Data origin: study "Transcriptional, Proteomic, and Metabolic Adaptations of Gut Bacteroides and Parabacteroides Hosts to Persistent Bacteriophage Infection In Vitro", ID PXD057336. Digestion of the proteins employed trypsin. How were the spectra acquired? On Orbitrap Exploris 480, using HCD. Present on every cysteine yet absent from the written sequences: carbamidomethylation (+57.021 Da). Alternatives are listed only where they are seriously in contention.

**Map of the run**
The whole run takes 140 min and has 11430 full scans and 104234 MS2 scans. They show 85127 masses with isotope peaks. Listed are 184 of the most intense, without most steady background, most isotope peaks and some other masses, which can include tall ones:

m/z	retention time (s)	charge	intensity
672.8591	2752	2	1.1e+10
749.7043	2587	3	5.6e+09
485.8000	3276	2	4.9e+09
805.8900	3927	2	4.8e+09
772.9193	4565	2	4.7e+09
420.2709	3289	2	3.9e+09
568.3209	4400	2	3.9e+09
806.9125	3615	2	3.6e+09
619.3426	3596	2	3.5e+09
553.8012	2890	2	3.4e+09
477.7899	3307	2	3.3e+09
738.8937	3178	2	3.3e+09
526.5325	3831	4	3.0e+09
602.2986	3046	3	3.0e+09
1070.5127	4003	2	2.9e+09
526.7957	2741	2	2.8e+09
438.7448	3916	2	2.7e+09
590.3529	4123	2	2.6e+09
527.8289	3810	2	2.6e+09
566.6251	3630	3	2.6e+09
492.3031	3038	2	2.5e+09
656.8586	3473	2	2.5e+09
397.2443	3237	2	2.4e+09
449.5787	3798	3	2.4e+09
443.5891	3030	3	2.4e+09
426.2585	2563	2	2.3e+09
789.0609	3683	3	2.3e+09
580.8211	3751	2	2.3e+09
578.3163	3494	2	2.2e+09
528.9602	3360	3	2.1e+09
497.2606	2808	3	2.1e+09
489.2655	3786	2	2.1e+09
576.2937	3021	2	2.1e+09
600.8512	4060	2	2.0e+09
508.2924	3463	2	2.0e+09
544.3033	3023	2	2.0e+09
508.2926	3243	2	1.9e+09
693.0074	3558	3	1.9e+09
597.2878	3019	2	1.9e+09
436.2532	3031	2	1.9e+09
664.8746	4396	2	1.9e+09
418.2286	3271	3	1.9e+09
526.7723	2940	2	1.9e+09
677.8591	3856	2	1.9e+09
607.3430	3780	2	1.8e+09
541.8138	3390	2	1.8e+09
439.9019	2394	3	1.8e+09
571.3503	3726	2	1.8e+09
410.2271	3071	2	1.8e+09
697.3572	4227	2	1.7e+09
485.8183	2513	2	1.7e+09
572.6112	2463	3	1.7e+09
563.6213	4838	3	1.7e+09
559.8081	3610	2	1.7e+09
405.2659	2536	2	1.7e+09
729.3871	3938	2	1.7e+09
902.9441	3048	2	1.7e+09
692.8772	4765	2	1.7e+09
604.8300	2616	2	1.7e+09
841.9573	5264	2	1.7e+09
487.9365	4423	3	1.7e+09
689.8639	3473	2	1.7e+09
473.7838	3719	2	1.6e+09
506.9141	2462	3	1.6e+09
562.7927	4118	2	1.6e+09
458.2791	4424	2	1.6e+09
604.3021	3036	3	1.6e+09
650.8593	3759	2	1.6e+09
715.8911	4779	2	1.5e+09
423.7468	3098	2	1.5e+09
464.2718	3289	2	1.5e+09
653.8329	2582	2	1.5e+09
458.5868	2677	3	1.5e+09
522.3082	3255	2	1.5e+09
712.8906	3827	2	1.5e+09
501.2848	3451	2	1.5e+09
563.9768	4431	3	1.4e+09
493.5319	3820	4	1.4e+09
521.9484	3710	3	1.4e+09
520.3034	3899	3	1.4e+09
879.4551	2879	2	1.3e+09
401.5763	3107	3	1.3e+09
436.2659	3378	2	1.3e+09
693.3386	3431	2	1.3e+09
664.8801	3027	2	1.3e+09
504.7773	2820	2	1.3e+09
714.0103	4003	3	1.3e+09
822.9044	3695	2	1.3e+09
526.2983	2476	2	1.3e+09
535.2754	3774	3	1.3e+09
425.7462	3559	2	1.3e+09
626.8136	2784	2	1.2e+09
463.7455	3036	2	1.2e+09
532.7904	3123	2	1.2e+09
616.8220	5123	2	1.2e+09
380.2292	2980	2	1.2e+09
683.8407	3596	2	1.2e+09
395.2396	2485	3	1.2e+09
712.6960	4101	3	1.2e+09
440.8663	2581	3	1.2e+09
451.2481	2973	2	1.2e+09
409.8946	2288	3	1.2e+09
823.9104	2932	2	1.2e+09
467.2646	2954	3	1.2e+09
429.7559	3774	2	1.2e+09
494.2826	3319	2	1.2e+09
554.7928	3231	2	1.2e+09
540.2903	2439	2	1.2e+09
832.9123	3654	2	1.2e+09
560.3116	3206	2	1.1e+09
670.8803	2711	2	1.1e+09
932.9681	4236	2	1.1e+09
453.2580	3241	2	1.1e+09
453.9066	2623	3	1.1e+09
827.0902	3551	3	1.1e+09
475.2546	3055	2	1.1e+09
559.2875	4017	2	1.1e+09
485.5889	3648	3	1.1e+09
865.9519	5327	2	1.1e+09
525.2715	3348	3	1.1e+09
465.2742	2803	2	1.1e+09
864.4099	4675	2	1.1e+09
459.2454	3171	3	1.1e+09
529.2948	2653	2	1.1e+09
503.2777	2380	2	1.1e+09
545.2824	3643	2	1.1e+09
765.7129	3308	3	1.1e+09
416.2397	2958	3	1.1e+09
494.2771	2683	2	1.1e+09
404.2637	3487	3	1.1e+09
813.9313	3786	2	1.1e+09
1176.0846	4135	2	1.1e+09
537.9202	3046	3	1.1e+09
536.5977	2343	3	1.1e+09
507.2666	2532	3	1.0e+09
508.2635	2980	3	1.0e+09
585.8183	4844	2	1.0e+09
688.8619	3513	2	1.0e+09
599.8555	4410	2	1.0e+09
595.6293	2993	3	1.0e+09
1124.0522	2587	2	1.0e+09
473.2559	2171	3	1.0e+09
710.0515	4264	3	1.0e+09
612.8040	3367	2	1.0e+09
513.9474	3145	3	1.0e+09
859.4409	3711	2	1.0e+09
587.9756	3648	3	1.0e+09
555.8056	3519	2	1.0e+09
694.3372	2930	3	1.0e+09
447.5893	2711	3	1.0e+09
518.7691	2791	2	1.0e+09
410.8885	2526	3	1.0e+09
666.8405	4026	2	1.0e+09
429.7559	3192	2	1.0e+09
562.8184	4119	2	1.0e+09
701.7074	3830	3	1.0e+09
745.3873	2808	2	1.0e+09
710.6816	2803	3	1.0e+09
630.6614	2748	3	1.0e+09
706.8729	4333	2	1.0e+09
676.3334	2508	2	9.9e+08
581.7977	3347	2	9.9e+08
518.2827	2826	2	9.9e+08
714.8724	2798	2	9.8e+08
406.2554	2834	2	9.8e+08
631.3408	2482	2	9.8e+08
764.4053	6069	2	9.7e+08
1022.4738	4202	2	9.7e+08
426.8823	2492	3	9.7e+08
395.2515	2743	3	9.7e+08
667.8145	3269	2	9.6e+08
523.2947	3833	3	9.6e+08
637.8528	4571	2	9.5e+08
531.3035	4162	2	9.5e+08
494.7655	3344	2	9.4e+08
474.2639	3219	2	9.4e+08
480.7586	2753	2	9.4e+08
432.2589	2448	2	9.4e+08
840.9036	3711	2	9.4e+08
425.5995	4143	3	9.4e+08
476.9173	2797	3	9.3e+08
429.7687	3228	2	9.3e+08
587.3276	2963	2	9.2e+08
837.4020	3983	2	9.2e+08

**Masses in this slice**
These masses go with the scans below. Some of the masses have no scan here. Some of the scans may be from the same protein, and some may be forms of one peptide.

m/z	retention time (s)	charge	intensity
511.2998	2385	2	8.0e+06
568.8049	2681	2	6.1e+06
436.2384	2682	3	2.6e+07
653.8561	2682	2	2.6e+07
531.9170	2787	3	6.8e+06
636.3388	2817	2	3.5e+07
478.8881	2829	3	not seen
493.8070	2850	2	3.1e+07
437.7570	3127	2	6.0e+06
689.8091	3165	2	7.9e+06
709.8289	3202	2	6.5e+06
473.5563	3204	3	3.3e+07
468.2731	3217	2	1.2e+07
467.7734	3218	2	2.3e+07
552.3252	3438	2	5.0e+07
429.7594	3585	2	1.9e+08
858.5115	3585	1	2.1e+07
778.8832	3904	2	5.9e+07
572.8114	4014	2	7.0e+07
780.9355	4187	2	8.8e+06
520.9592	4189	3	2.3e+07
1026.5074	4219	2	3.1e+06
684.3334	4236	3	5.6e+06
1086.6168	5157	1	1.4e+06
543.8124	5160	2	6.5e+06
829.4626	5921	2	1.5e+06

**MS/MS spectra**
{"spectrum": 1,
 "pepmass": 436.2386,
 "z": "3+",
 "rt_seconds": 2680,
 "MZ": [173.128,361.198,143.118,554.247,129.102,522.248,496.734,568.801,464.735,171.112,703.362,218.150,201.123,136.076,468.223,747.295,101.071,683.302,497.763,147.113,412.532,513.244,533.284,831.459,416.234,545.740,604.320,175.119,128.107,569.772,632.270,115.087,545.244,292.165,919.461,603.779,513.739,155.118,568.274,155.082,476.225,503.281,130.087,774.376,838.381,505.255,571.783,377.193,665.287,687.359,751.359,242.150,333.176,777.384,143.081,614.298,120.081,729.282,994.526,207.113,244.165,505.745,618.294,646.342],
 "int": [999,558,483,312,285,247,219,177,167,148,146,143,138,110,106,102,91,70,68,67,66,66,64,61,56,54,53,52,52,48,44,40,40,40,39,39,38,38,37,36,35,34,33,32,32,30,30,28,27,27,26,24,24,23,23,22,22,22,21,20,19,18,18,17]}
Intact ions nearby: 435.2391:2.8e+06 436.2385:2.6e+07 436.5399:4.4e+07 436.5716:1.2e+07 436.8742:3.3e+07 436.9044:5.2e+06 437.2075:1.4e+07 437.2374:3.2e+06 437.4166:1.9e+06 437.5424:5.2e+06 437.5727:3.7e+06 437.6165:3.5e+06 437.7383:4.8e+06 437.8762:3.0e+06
Assignments:
129.102: y1-H2O
130.087: y1-NH3
136.076: imm Y
143.118: a2
147.113: y1
171.112: b2
201.123: y2-NH3
218.150: y2
242.150: b3
333.176: y3
416.234: y8 2+
497.763: y9 2+
503.281: y5
533.284: y10 2+
568.801: y11 2+
703.362: y7
831.459: y8
994.526: y9
First choice: GIAAYKAEGIDAK
Match confidence: 0.50
Also possible: GLAAYKAEGIDAK, 0.50
Protein: Gluconate 5-dehydrogenase (DWW10_09635, A0A412YBI6, Bacteroides intestinalis)

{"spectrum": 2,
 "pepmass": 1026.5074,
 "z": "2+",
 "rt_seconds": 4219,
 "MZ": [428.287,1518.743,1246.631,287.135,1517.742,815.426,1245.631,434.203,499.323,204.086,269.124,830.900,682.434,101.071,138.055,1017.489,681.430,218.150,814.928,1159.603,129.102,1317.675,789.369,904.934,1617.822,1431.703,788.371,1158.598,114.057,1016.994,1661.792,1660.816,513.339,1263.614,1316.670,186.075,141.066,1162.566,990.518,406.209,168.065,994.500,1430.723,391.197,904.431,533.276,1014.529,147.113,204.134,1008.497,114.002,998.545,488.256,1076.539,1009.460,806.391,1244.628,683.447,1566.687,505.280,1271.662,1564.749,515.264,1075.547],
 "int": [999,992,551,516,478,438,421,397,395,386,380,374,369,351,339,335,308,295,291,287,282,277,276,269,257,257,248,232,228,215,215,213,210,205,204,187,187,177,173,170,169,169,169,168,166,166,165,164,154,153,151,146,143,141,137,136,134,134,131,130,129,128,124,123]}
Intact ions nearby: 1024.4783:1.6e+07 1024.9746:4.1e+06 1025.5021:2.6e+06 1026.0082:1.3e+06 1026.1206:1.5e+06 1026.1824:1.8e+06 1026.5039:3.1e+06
Assignments:
391.197: b3
788.371: b7
789.369: b7 13C
830.900: y17 2+
904.431: y18 2+
904.934: y18 2+ 13C
990.518: y10
1016.994: prec-H2O 2+
1017.489: prec-H2O 2+ 13C
1162.566: y12
1263.614: y13
First choice: KDFPGGWTGDTETALTAAGR at M+1
Match confidence: 0.75
Protein: Alpha-amylase (DWZ95_17540, A0A415N3C1, Bacteroides intestinalis), if the peptide is right

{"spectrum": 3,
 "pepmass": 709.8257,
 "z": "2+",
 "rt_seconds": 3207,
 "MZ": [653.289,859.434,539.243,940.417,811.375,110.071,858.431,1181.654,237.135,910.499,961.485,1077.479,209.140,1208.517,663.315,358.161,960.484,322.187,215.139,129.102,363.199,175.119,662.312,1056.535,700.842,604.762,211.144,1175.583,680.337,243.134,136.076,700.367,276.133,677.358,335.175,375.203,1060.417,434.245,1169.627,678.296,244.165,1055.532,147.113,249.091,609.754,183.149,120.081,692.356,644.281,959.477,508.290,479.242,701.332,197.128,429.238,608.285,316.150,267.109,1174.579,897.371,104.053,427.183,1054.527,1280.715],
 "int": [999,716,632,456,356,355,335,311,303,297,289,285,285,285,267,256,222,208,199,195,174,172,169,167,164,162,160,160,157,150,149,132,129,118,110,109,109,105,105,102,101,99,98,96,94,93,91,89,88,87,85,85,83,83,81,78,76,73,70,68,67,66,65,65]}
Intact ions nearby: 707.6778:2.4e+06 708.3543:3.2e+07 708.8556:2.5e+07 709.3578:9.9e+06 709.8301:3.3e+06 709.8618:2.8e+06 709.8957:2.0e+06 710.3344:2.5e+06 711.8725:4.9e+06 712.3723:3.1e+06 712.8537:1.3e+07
Assignments:
104.053: imm M
110.071: imm H
120.081: imm F
175.119: y1
183.149: a2
211.144: b2
267.109: int HE
322.187: y2
479.242: b4
539.243: y9 2+
604.762: y10 2+
608.285: b5
644.281: y11-H2O 2+
653.289: y11 2+
663.315: y6-NH3
680.337: y6
811.375: y7
940.417: y8
1077.479: y9
1208.517: y10
First choice: IPMHEMSAAEFR
Match confidence: 0.90
Protein: Gluconate 5-dehydrogenase (DWW10_09635, A0A412YBI6, Bacteroides intestinalis)

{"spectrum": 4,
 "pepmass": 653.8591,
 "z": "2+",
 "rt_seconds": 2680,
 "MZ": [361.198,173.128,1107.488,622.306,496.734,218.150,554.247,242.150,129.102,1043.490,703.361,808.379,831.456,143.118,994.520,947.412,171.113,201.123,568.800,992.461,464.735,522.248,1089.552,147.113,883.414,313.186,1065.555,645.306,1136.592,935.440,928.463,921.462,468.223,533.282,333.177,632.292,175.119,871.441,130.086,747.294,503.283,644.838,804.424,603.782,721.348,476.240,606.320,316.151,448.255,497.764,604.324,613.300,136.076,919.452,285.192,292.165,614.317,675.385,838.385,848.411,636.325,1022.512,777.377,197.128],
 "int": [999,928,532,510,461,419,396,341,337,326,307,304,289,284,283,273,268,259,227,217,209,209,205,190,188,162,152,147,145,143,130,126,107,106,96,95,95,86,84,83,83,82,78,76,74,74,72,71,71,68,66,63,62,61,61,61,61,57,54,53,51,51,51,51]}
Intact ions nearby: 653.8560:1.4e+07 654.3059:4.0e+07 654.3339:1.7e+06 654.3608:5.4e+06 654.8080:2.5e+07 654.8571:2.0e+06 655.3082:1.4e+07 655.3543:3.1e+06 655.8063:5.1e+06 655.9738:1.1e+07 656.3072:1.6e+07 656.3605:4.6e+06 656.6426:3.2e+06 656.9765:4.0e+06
Assignments:
129.102: y1-H2O
130.086: y1-NH3
136.076: imm Y
143.118: a2
147.113: y1
171.113: b2
201.123: y2-NH3
218.150: y2
242.150: b3
285.192: a4
313.186: b4
316.151: y3-NH3
333.177: y3
497.764: y9 2+
503.283: y5
533.282: y10 2+
568.800: y11 2+
614.317: y6-H2O
675.385: b7
703.361: y7
804.424: b8
831.456: y8
994.520: y9
1065.555: y10
1089.552: b11
1136.592: y11
First choice: GIAAYKAEGIDAK
Match confidence: 0.45
Also possible: GLAAYKAEGIDAK, 0.45
Protein: Gluconate 5-dehydrogenase (DWW10_09635, A0A412YBI6, Bacteroides intestinalis)
Likely also present: IGNTLSDSGTVSR (2+, m/z 653.83): y1 175.119, y6 606.320, y7 721.348, y8 808.379, y9 921.462, y10 1022.512

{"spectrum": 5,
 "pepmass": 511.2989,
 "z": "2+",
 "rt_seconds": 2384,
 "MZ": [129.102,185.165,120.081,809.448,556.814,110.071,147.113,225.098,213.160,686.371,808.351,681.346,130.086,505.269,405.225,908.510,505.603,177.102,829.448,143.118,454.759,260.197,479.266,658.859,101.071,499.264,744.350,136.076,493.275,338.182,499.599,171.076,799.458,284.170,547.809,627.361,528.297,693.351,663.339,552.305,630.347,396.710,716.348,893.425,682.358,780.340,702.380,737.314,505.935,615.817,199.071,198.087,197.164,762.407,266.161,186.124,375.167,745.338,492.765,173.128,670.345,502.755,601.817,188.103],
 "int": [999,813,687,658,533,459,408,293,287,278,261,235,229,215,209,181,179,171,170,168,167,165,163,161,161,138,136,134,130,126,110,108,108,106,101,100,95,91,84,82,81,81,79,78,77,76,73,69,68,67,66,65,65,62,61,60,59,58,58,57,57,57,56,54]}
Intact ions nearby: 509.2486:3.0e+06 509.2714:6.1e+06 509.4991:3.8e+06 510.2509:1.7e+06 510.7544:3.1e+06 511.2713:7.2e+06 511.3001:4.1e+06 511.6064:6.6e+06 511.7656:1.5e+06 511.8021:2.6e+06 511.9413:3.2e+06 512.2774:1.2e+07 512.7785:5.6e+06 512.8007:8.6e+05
Assignments:
129.102: y1-H2O
130.086: y1-NH3
136.076: imm Y
147.113: y1
185.165: a2
213.160: b2
260.197: y2
396.710: y6-NH3 2+
405.225: y6 2+
454.759: y7 2+
552.305: y4
663.339: y5-H2O
681.346: y5
762.407: b6
809.448: y6
908.510: y7
First choice: IVKEYELK
Match confidence: 0.99
Protein: Alpha-amylase (DWZ95_17540, A0A415N3C1, Bacteroides intestinalis)

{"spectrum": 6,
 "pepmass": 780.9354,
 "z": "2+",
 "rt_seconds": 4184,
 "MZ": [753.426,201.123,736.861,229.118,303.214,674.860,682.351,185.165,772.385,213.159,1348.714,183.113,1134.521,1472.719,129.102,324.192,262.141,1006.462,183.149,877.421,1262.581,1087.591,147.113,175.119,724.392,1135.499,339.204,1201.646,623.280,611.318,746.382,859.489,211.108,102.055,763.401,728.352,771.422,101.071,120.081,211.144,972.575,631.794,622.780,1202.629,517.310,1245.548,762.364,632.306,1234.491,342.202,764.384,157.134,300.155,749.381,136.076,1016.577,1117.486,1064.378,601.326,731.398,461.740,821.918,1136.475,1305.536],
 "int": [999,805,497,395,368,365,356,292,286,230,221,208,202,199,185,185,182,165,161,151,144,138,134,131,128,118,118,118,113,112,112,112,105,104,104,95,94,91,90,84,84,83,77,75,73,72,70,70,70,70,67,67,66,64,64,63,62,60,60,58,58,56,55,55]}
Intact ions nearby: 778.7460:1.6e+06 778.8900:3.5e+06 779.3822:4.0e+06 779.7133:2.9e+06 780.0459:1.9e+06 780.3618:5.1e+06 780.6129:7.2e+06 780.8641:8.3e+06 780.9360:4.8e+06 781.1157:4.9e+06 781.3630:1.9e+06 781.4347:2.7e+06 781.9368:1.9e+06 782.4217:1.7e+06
Assignments:
101.071: imm Q
102.055: imm E
120.081: imm F
129.102: y1-H2O
147.113: y1
185.165: a2
213.159: b2
262.141: y2
601.326: y10 2+
674.860: y11 2+
724.392: y12 2+
731.398: y6
859.489: y7
972.575: y8
1201.646: y10
1348.714: y11
First choice: IVFNDIKQELVDK
Match confidence: 0.99
Protein: Gluconate 5-dehydrogenase (DWW10_09635, A0A412YBI6, Bacteroides intestinalis)
Likely also present: EVLADEEKECDSAVAPIQQEMNDVDKR (4+, m/z 780.36): y1 175.119, b2 229.118, y2 303.214, b3 342.202, y4 517.310, y6 746.382, y7 877.421, y8 1006.462, y9 1134.521, y10 1262.581, y12 1472.719

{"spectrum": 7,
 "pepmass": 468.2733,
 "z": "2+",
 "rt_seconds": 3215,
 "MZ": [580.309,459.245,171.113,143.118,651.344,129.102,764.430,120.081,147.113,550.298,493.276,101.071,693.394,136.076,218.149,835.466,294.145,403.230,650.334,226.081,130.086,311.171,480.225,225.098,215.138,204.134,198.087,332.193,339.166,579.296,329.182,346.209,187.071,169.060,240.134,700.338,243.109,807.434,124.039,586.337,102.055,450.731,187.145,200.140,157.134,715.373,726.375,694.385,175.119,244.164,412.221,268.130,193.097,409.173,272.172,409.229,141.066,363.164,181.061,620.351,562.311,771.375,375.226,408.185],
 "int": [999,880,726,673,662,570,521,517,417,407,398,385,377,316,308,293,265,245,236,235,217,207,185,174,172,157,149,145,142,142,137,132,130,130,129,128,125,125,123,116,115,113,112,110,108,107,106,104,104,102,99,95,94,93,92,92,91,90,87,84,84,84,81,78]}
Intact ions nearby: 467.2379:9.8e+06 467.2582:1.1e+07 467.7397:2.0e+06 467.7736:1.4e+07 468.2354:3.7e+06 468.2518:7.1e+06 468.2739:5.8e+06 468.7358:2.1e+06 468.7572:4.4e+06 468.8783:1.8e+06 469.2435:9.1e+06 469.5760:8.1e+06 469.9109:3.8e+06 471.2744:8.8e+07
Assignments:
101.071: imm Q
120.081: imm F
129.102: y1-H2O
130.086: y1-NH3
143.118: a2
147.113: y1
171.113: b2
204.134: y2
332.193: y3
403.230: y4
409.229: y8-H2O 2+
550.298: y5
651.344: y6
764.430: y7
835.466: y8
First choice: VALTFAQGK at M+1
Match confidence: 0.99
Protein: Alpha-amylase (DWZ95_17540, A0A415N3C1, Bacteroides intestinalis)

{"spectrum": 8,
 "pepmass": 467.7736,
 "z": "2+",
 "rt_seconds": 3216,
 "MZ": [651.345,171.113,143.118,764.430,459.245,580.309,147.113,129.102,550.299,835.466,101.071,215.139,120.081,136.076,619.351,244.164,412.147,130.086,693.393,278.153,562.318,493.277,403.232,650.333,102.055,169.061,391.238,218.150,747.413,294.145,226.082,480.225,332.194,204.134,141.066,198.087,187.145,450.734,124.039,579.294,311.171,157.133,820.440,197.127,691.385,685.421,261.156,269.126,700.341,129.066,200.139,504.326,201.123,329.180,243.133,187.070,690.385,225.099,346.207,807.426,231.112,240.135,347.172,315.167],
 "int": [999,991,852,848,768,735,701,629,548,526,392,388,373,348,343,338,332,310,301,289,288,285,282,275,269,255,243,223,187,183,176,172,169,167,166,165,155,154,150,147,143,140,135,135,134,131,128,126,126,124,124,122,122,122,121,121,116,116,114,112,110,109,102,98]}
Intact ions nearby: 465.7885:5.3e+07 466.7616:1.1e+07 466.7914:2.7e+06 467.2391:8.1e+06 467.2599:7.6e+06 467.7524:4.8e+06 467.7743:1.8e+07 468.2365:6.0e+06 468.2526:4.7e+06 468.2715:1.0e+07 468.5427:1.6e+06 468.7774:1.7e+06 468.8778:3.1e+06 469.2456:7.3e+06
Assignments:
101.071: imm Q
120.081: imm F
129.102: y1-H2O
130.086: y1-NH3
143.118: a2
147.113: y1
171.113: b2
204.134: y2
315.167: y3-NH3
332.194: y3
347.172: int FAQ
403.232: y4
550.299: y5
651.345: y6
764.430: y7
835.466: y8
First choice: VALTFAQGK
Match confidence: 0.99
Protein: Alpha-amylase (DWZ95_17540, A0A415N3C1, Bacteroides intestinalis)

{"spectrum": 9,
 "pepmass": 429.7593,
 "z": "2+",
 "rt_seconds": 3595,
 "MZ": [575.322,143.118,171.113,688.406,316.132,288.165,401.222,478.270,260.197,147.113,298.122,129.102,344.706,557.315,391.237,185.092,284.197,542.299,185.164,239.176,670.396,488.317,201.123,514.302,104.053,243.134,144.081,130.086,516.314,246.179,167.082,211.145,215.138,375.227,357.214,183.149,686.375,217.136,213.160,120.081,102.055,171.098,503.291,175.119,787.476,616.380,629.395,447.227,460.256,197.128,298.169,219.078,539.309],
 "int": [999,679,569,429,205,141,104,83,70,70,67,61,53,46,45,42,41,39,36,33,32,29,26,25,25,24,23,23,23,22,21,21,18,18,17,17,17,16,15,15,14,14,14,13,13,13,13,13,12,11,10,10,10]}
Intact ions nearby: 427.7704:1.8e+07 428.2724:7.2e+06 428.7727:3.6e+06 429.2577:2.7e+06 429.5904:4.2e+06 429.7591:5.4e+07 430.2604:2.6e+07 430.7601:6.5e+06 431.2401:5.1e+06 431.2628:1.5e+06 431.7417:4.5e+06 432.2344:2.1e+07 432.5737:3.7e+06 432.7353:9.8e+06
Assignments:
104.053: imm M
129.102: y1-H2O
130.086: y1-NH3
143.118: a2
147.113: y1
167.082: int PS-H2O
171.113: b2
183.149: int IP-CO
185.092: int PS
185.164: int VI-CO
211.145: int IP
213.160: int VI
219.078: int SM
260.197: y2
284.197: b3
288.165: y5 2+
298.122: int PSM-H2O
316.132: int PSM
344.706: y6 2+
391.237: y3
460.256: y4-H2O
478.270: y4
557.315: y5-H2O
575.322: y5
670.396: y6-H2O
688.406: y6
787.476: y7
First choice: AVIPSMIK
Match confidence: 0.99
Protein: Gluconate 5-dehydrogenase (DWW10_09635, A0A412YBI6, Bacteroides intestinalis)

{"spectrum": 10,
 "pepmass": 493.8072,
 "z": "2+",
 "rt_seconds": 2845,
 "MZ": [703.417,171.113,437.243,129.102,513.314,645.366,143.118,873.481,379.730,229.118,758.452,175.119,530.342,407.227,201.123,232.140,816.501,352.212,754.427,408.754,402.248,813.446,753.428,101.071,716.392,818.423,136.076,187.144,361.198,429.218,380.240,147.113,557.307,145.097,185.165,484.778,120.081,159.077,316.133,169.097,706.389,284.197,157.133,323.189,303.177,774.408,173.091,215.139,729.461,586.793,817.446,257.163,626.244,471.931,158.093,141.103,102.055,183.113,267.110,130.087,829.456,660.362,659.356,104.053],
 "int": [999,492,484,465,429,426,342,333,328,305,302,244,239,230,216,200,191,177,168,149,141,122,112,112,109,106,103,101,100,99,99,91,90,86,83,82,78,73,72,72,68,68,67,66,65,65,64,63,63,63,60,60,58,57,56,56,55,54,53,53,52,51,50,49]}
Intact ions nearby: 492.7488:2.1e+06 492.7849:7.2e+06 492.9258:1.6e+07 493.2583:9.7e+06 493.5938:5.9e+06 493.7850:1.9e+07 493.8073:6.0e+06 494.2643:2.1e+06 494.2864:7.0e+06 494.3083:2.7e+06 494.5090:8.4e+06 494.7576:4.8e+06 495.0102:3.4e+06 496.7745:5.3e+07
Compared with scan 9, this peptide measures about 128.10 Da heavier. Shared peaks include scan 9's b2, b3 and y1. Moved by the same mass, divided by the ion's charge: scan 9's y5 to 703.417 (y6 here), y5 2+ to 352.212 (y6 2+ here), y6 to 816.501 (y7 here), y6 2+ to 408.754 (y7 2+ here).
Assignments:
104.053: imm M
129.102: y1-H2O
130.087: y1-NH3
143.118: a2
147.113: y1
171.113: b2
284.197: b3
316.133: int PSM
352.212: y6 2+
408.754: y7 2+
429.218: int IPSM
703.417: y6
816.501: y7
First choice: AVIPSMIKK
Match confidence: 0.90
Protein: Gluconate 5-dehydrogenase (DWW10_09635, A0A412YBI6, Bacteroides intestinalis)
Likely also present: IDLDKLNR (2+, m/z 493.79): y1 175.119, b2 229.118, y3 402.248, y4 530.342, y5 645.366, y6 758.452, y7 873.481

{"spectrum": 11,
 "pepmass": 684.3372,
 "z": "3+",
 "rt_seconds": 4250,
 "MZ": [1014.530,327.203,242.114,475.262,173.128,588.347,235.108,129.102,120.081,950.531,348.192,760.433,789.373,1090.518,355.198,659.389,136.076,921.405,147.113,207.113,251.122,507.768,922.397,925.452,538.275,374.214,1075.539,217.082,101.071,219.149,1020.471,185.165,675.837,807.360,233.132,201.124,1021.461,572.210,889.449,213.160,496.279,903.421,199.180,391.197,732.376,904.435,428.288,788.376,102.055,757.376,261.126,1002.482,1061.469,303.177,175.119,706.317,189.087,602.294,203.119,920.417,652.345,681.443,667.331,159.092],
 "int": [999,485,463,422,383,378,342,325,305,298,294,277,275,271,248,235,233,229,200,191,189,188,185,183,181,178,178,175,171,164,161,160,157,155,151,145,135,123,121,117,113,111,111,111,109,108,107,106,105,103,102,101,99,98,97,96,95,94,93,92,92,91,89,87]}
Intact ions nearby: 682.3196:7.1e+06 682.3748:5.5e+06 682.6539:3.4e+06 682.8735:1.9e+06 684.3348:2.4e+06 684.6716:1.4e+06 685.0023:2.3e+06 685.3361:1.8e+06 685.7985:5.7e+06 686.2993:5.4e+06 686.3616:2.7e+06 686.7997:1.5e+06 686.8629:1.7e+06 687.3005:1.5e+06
Assignments:
102.055: imm E
120.081: imm F
159.092: imm W
175.119: y1
303.177: y3
374.214: y4
391.197: b3
475.262: y5
588.347: y6
602.294: b6
659.389: y7
760.433: y8
788.376: b7
904.435: y18 2+
1061.469: b10
First choice: KDFPGGWTGDTETALTAAGR
Match confidence: 0.90
Protein: Alpha-amylase (DWZ95_17540, A0A415N3C1, Bacteroides intestinalis)

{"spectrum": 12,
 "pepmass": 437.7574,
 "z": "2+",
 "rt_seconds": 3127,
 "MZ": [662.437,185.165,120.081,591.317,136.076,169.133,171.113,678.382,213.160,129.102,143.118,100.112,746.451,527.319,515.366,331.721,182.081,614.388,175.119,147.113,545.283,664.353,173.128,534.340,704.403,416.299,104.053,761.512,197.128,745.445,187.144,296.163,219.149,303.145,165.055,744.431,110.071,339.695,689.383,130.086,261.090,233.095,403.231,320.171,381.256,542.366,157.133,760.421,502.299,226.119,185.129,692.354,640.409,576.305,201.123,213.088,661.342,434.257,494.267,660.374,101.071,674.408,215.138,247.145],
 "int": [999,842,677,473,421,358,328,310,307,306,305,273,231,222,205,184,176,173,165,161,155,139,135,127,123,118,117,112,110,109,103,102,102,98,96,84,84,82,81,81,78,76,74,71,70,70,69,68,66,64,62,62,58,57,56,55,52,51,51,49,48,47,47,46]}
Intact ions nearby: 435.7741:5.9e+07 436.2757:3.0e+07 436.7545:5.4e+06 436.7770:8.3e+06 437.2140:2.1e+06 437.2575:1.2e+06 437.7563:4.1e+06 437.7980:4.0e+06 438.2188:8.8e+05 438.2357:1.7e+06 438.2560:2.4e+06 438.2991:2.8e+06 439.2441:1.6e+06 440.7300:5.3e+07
Against scan 9, this peptide measures about 16.00 Da heavier. Recurring here: that scan's b2 and y1. Moved by the same mass, divided by the ion's charge: scan 9's y4 to 494.267, y5 to 591.317, y5 2+ to 296.163, y6 to 704.403.
Assignments:
104.053: imm M
129.102: y1-H2O
130.086: y1-NH3
143.118: a2
147.113: y1
171.113: b2
296.163: y5 2+
381.256: b4
494.267: y4
527.319: y5-CH4SO
591.317: y5
640.409: y6-CH4SO
704.403: y6
First choice: AVIPSM(+15.99)IK
Match confidence: 0.90
Also possible: GLLPLSM(+15.99)K, 0.10
Protein: Gluconate 5-dehydrogenase (DWW10_09635, A0A412YBI6, Bacteroides intestinalis)

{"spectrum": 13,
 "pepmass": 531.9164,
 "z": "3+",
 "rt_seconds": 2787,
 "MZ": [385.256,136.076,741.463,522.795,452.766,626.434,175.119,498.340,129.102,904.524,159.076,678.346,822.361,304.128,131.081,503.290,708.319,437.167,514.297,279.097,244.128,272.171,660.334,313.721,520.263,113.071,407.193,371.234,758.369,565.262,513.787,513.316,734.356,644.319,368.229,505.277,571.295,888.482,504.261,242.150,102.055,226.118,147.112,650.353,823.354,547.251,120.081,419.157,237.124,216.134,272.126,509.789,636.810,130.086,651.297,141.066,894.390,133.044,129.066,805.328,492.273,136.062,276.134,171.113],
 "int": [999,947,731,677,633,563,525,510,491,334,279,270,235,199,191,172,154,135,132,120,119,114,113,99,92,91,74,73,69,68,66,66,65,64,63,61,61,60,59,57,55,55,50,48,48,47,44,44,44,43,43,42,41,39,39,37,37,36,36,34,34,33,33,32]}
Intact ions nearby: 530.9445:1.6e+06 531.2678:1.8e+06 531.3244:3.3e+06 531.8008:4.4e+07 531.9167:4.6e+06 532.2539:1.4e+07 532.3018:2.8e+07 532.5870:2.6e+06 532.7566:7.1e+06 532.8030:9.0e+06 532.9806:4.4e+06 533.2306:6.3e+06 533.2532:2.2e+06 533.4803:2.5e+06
Assignments:
102.055: imm E
120.081: imm F
129.102: y1-H2O
130.086: y1-NH3
133.044: imm C(cam)
136.076: imm Y
147.112: y1
216.134: b2
571.295: y4
734.356: y5
894.390: y6
First choice: SKIQNECYNFYK
Match confidence: 0.90
Protein: Alpha-amylase (DWZ95_17540, A0A415N3C1, Bacteroides intestinalis)
Likely also present: GTYDKIPIR (2+, m/z 531.80): b2 159.076, y1 175.119, y3 385.256, b4 437.167, y4 498.340, b5 565.262, b6 678.346, y6 741.463

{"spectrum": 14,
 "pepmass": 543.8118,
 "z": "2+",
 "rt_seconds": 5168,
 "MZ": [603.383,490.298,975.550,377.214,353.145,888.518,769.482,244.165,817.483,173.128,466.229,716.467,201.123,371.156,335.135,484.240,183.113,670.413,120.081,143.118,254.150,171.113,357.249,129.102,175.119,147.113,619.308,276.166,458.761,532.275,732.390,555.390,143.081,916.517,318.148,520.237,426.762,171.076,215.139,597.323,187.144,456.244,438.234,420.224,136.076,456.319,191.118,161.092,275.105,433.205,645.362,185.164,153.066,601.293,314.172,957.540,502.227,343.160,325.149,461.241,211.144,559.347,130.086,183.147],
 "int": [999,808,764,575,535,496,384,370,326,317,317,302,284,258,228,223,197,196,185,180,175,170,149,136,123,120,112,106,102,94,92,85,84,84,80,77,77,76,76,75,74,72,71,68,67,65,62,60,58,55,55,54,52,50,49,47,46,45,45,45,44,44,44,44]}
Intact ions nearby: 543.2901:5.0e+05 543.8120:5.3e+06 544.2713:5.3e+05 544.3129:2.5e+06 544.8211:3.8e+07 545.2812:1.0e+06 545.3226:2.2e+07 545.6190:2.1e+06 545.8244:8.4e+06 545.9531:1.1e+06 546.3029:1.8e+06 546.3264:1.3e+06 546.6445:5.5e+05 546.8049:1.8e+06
Assignments:
175.119: y1
276.166: y2
343.160: a4
353.145: b4-H2O
371.156: b4
377.214: y3
456.244: a5
466.229: b5-H2O
484.240: b5
490.298: y4
597.323: b6
603.383: y5
716.467: y6
First choice: (-17.03)-QASTLLLTTR
Match confidence: 0.99
Protein: Alpha-amylase (DWZ95_17540, A0A415N3C1, Bacteroides intestinalis)

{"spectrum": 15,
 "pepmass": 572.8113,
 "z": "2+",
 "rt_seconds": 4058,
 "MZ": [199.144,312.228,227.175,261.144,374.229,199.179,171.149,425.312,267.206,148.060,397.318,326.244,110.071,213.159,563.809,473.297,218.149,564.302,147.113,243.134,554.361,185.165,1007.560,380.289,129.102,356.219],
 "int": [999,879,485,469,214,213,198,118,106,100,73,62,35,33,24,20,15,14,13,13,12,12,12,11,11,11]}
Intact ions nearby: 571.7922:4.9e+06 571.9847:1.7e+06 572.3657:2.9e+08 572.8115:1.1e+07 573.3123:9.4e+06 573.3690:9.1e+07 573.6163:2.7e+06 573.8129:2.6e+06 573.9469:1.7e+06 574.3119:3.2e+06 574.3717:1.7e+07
Assignments:
110.071: imm H
129.102: y1-H2O
147.113: y1
218.149: y2
563.809: prec-H2O 2+
564.302: prec-NH3 2+
1007.560: y9
First choice: HPFDAFIVAK
Match confidence: 0.90
Protein: Gluconate 5-dehydrogenase (DWW10_09635, A0A412YBI6, Bacteroides intestinalis)

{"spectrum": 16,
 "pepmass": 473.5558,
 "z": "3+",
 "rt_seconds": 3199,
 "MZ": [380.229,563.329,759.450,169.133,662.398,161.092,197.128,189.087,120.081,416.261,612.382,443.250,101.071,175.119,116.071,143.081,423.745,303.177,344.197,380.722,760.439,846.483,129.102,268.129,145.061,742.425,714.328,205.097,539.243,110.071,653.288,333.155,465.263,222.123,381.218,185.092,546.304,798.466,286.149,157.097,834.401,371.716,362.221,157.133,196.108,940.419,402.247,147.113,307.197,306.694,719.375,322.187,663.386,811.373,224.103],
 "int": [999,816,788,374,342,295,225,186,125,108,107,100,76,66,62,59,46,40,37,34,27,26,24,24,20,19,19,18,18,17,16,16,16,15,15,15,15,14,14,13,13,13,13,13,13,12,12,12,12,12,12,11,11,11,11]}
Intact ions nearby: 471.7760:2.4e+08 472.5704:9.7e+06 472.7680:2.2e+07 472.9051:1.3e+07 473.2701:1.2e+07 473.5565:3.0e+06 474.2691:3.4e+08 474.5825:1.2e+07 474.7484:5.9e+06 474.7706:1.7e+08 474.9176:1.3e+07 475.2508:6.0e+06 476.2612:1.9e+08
Same neutral mass as scan 3, at another charge and at about the same time. The peaks in common include that scan's y1, y2, y7, y8, y9 2+ and y11 2+.
Assignments:
110.071: imm H
120.081: imm F
175.119: y1
322.187: y2
539.243: y9 2+
653.288: y11 2+
811.373: y7
940.419: y8
First choice: IPMHEMSAAEFR
Match confidence: 0.90
Protein: Gluconate 5-dehydrogenase (DWW10_09635, A0A412YBI6, Bacteroides intestinalis)
Likely also present: TSPVFLQR (2+, m/z 474.27): b2 189.087, y2 303.177, y3 416.261, y4 563.329, y5 662.398, y6 759.450, y7 846.483

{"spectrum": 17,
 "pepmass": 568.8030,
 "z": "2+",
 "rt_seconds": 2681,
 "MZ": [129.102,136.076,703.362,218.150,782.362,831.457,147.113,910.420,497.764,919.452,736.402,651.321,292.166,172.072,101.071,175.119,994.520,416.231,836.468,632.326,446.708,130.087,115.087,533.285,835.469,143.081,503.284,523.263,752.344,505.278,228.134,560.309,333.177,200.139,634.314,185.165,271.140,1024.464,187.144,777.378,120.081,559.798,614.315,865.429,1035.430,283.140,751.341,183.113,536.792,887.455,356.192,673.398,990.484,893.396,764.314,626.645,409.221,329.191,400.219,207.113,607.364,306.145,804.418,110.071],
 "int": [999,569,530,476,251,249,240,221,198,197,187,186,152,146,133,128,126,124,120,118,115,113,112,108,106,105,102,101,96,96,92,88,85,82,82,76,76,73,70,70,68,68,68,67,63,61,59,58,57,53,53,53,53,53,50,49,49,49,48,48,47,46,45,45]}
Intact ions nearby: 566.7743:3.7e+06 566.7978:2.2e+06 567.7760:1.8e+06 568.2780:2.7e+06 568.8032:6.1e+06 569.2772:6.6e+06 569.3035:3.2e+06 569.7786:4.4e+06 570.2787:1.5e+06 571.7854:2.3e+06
Assignments:
115.087: a2
129.102: y1-H2O
130.087: y1-NH3
136.076: imm Y
143.081: b2
147.113: y1
200.139: y2-H2O
218.150: y2
292.166: int YK
306.145: b3
333.177: y3
416.231: y8 2+
497.764: y9 2+
503.284: y5
505.278: b5
533.285: y10 2+
559.798: prec-H2O 2+
614.315: y6-H2O
632.326: y6
634.314: b6
703.362: y7
804.418: b8
831.457: y8
919.452: b9
990.484: b10
994.520: y9
First choice: AAYKAEGIDAK
Match confidence: 0.99
Protein: Gluconate 5-dehydrogenase (DWW10_09635, A0A412YBI6, Bacteroides intestinalis)

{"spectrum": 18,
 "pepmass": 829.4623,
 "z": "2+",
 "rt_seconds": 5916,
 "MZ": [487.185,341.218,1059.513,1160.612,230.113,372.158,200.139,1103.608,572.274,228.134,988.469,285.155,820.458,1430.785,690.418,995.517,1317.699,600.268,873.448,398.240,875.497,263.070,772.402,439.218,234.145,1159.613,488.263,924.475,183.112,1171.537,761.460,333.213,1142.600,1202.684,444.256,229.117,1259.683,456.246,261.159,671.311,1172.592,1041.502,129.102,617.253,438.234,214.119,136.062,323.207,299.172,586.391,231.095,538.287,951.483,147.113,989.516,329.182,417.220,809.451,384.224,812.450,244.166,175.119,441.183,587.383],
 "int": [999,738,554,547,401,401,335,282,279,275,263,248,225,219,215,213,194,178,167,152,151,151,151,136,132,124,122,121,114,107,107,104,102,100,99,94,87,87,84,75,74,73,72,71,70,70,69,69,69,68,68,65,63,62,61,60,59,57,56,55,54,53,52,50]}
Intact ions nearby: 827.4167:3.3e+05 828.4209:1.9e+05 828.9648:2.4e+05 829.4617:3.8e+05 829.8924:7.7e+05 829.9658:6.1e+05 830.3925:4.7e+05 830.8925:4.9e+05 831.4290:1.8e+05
Assignments:
129.102: y1-H2O
147.113: y1
200.139: a2
228.134: b2
234.145: y2
299.172: int LNA
323.207: b3-H2O
333.213: y3
341.218: b3
438.234: b4-H2O
439.218: b4-NH3
456.246: b4
538.287: b5-NH3
690.418: y6
761.460: y7
820.458: prec-H2O 2+
875.497: y8
951.483: b9-NH3
1103.608: y10
1202.684: y11
1317.699: y12
1430.785: y13
First choice: QVIDVDLNAPFIVSK
Match confidence: 0.99
Protein: Gluconate 5-dehydrogenase (DWW10_09635, A0A412YBI6, Bacteroides intestinalis)

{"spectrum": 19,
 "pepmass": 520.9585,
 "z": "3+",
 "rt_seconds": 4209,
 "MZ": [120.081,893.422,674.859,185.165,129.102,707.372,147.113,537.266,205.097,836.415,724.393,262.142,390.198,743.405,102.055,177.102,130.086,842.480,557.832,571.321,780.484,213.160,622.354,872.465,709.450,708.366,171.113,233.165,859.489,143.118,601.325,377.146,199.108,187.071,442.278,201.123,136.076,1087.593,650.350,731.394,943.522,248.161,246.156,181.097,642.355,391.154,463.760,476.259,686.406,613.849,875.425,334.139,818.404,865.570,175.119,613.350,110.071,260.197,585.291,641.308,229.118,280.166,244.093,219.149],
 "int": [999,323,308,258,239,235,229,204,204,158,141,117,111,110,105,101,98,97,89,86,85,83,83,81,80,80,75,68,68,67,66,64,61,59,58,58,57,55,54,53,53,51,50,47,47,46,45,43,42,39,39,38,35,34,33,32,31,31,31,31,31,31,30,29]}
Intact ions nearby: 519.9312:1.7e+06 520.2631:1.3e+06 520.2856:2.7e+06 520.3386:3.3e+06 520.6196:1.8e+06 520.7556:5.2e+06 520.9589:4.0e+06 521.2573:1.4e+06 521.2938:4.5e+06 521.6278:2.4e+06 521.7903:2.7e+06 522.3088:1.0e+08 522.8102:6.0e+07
Same neutral mass as scan 6, at another charge and at about the same time. The peaks in common include that scan's b2, y1, y2, y6, y7, y10 2+, y11 2+ and y12 2+.
Assignments:
102.055: imm E
120.081: imm F
129.102: y1-H2O
130.086: y1-NH3
147.113: y1
185.165: a2
213.160: b2
262.142: y2
377.146: int FND
601.325: y10 2+
674.859: y11 2+
724.393: y12 2+
731.394: y6
859.489: y7
First choice: IVFNDIKQELVDK
Match confidence: 0.99
Protein: Gluconate 5-dehydrogenase (DWW10_09635, A0A412YBI6, Bacteroides intestinalis)
Likely also present: FGEGIFGADK (2+, m/z 520.76): b2 205.097, b3 334.139, y4 390.198, y5 537.266, y6 650.350, y7 707.372, y8 836.415

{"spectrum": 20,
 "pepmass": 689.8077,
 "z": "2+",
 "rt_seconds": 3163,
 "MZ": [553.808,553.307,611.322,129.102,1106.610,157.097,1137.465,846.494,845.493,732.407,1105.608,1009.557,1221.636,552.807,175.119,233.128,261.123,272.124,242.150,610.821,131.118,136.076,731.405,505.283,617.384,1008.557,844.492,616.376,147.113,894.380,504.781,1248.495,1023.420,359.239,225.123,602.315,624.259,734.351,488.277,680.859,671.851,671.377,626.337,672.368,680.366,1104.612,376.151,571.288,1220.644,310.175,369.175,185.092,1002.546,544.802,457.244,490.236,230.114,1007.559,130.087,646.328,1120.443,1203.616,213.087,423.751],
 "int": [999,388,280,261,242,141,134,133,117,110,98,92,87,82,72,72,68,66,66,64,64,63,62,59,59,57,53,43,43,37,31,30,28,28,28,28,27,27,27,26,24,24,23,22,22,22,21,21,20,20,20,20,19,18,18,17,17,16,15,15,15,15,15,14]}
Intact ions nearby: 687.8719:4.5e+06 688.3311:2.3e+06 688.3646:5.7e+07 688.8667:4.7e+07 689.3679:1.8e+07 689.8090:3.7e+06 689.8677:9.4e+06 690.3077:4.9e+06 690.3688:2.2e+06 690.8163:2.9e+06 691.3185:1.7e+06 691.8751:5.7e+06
Against scan 13, the neutral mass is about 215.13 Da lighter. Recurring here: scan 13's y1, y4, y5 and y6.
Assignments:
129.102: y1-H2O
130.087: y1-NH3
136.076: imm Y
147.113: y1
225.123: b2-NH3
242.150: b2
310.175: y2
457.244: y3
571.288: y4
624.259: y9-H2O 2+
734.351: y5
894.380: y6
1023.420: y7
1120.443: y8-NH3
1137.465: y8
1248.495: y9-NH3
First choice: IQNECYNFYK
Match confidence: 0.90
Protein: Alpha-amylase (DWZ95_17540, A0A415N3C1, Bacteroides intestinalis)
Likely also present: GVDPYLDKEALR (2+, m/z 688.36): b2 157.097, y1 175.119, b3 272.124, y3 359.239, b4 369.175, y5 616.376, y6 731.405, y7 844.492

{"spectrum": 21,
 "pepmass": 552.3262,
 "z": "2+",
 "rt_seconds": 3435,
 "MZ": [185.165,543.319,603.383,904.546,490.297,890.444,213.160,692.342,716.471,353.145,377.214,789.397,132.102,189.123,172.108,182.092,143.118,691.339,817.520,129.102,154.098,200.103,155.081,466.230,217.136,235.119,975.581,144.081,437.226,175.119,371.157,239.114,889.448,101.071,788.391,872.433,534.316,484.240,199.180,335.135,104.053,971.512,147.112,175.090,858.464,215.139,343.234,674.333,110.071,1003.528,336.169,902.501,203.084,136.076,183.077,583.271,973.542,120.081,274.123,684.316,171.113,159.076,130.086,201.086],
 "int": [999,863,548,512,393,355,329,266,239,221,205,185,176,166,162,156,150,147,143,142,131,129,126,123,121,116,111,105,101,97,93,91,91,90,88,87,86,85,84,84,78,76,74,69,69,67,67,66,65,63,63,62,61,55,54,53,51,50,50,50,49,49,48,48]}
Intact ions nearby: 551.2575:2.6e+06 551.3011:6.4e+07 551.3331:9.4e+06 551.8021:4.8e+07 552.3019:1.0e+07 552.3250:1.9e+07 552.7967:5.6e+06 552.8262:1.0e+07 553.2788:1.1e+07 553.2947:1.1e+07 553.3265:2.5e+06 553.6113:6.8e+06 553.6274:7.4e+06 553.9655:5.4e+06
Compared with scan 14, the neutral mass is about 17.03 Da heavier. Recurring here: scan 14's y1, y3, y4, y5 and y6.
Assignments:
101.071: a1
172.108: a2
175.119: y1
182.092: b2-H2O
183.077: b2-NH3
200.103: b2
371.157: b4-NH3
377.214: y3
484.240: b5-NH3
490.297: y4
543.319: prec-H2O 2+
603.383: y5
716.471: y6
817.520: y7
904.546: y8
975.581: y9
First choice: QASTLLLTTR
Match confidence: 0.99
Protein: Alpha-amylase (DWZ95_17540, A0A415N3C1, Bacteroides intestinalis)

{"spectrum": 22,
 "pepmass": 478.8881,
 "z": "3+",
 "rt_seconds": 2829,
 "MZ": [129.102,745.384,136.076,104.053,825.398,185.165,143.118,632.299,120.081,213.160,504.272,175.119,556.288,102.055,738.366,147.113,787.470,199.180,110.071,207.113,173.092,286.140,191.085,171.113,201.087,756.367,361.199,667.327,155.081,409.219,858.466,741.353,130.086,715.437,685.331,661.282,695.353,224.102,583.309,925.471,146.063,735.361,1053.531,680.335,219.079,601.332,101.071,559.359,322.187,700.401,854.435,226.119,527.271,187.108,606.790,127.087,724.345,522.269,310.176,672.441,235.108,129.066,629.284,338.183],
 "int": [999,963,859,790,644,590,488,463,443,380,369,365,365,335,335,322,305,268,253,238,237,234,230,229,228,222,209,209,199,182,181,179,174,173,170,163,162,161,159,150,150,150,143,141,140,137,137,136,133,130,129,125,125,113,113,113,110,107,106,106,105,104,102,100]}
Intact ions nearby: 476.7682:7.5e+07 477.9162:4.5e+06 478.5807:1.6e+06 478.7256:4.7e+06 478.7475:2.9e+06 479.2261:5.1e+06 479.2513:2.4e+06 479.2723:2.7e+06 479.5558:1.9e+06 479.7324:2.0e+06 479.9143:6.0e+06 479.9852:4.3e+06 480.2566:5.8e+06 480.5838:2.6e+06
Against scan 16, the neutral mass is about 16.00 Da heavier. Shared peaks include that scan's y1 and y2. Moved by the same mass, divided by the ion's charge: scan 16's y11 2+ to 661.282.
Assignments:
102.055: imm E
104.053: imm M
110.071: imm H
120.081: imm F
175.119: y1
226.119: y3 2+
322.187: y2
522.269: y4
629.284: y11-CH4SO 2+
661.282: y11 2+
680.335: y6
First choice: IPMHEM(+15.99)SAAEFR
Match confidence: 0.80
Also possible: IPM(+15.99)HEMSAAEFR, 0.20
Protein: Gluconate 5-dehydrogenase (DWW10_09635, A0A412YBI6, Bacteroides intestinalis)
Likely also present: GLDINLKGK (2+, m/z 479.29): y1 147.113, b2 171.113, b3 286.140, y5 559.359, y6 672.441, y7 787.470

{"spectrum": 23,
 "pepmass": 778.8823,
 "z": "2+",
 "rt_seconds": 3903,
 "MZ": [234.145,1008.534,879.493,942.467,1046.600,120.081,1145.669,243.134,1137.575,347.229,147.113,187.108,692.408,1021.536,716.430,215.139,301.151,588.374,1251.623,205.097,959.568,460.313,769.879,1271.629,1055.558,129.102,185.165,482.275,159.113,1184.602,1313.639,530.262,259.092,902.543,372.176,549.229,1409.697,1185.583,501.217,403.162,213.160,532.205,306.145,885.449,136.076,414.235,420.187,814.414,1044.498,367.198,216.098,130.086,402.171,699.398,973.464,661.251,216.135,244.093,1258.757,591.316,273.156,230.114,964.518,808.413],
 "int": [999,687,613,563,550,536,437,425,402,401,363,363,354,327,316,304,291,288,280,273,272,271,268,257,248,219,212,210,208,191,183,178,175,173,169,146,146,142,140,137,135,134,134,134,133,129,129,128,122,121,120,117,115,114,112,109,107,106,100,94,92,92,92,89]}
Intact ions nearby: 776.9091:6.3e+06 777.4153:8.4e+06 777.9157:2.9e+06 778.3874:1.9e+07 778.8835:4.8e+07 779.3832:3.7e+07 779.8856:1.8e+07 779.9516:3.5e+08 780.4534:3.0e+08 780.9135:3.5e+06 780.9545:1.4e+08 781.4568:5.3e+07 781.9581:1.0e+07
Assignments:
120.081: imm F
129.102: y1-H2O
130.086: y1-NH3
136.076: imm Y
147.113: y1
205.097: b2
216.098: int TN
216.135: y2-H2O
234.145: y2
244.093: int NE
259.092: int EE
306.145: b3
347.229: y3
403.162: b4-NH3
420.187: b4
460.313: y4
532.205: b5-NH3
549.229: b5
588.374: y5
661.251: b6-NH3
699.398: y6-NH3
716.430: y6
769.879: prec-H2O 2+
879.493: y7
1008.534: y8
1137.575: y9
1251.623: y10
1409.697: y12
First choice: FGTNEEYQQLISK
Match confidence: 0.99
Protein: Alpha-amylase (DWZ95_17540, A0A415N3C1, Bacteroides intestinalis)
Likely also present: IEEELGANAVYGYK (2+, m/z 778.39): b2 243.134, y3 367.198, b3 372.176, b4 501.217, y4 530.262, y7 814.414, y8 885.449, y9 942.467, y10 1055.558, y11 1184.602, y12 1313.639

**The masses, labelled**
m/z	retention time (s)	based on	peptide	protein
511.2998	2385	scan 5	IVKEYELK	Alpha-amylase (A0A415N3C1)
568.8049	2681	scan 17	AAYKAEGIDAK	Gluconate 5-dehydrogenase (A0A412YBI6)
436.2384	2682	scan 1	GIAAYKAEGIDAK (I or L uncertain)	Gluconate 5-dehydrogenase (A0A412YBI6)
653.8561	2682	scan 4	GIAAYKAEGIDAK (I or L uncertain)	Gluconate 5-dehydrogenase (A0A412YBI6)
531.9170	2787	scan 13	SKIQNECYNFYK	Alpha-amylase (A0A415N3C1)
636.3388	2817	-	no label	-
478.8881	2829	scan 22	IPMHEM(+15.99)SAAEFR (site uncertain)	Gluconate 5-dehydrogenase (A0A412YBI6)
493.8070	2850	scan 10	AVIPSMIKK	Gluconate 5-dehydrogenase (A0A412YBI6)
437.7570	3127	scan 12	AVIPSM(+15.99)IK	Gluconate 5-dehydrogenase (A0A412YBI6)
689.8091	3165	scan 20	IQNECYNFYK	Alpha-amylase (A0A415N3C1)
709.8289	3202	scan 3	IPMHEMSAAEFR	Gluconate 5-dehydrogenase (A0A412YBI6)
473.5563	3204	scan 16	IPMHEMSAAEFR	Gluconate 5-dehydrogenase (A0A412YBI6)
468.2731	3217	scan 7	VALTFAQGK at M+1	Alpha-amylase (A0A415N3C1)
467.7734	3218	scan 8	VALTFAQGK	Alpha-amylase (A0A415N3C1)
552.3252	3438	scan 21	QASTLLLTTR	Alpha-amylase (A0A415N3C1)
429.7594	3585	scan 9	AVIPSMIK	Gluconate 5-dehydrogenase (A0A412YBI6)
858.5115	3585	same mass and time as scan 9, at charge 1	AVIPSMIK	Gluconate 5-dehydrogenase (A0A412YBI6)
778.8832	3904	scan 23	FGTNEEYQQLISK	Alpha-amylase (A0A415N3C1)
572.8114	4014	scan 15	HPFDAFIVAK	Gluconate 5-dehydrogenase (A0A412YBI6)
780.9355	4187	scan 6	IVFNDIKQELVDK	Gluconate 5-dehydrogenase (A0A412YBI6)
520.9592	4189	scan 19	IVFNDIKQELVDK	Gluconate 5-dehydrogenase (A0A412YBI6)
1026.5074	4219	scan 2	KDFPGGWTGDTETALTAAGR at M+1 (uncertain)	Alpha-amylase (A0A415N3C1), if the peptide is right
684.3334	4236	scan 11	KDFPGGWTGDTETALTAAGR	Alpha-amylase (A0A415N3C1)
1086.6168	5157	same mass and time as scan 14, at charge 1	(-17.03)-QASTLLLTTR	Alpha-amylase (A0A415N3C1)
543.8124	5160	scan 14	(-17.03)-QASTLLLTTR	Alpha-amylase (A0A415N3C1)
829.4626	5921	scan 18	QVIDVDLNAPFIVSK	Gluconate 5-dehydrogenase (A0A412YBI6)

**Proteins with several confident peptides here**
- Scans 1, 3, 4, 6, 9, 10, 12, 15, 16, 17, 18, 19 and 22: 8 peptides of Gluconate 5-dehydrogenase (DWW10_09635, A0A412YBI6, Bacteroides intestinalis). These scans cover residues 35-60, 99-134 and 208-217 of its 264 residues.
- Scans 5, 7, 8, 11, 13, 14, 20, 21 and 23: 7 peptides of Alpha-amylase (DWZ95_17540, A0A415N3C1, Bacteroides intestinalis). These scans cover residues 90-98, 101-108, 213-225, 457-466 and 492-523 of its 616 residues. Scan 2 may belong here too.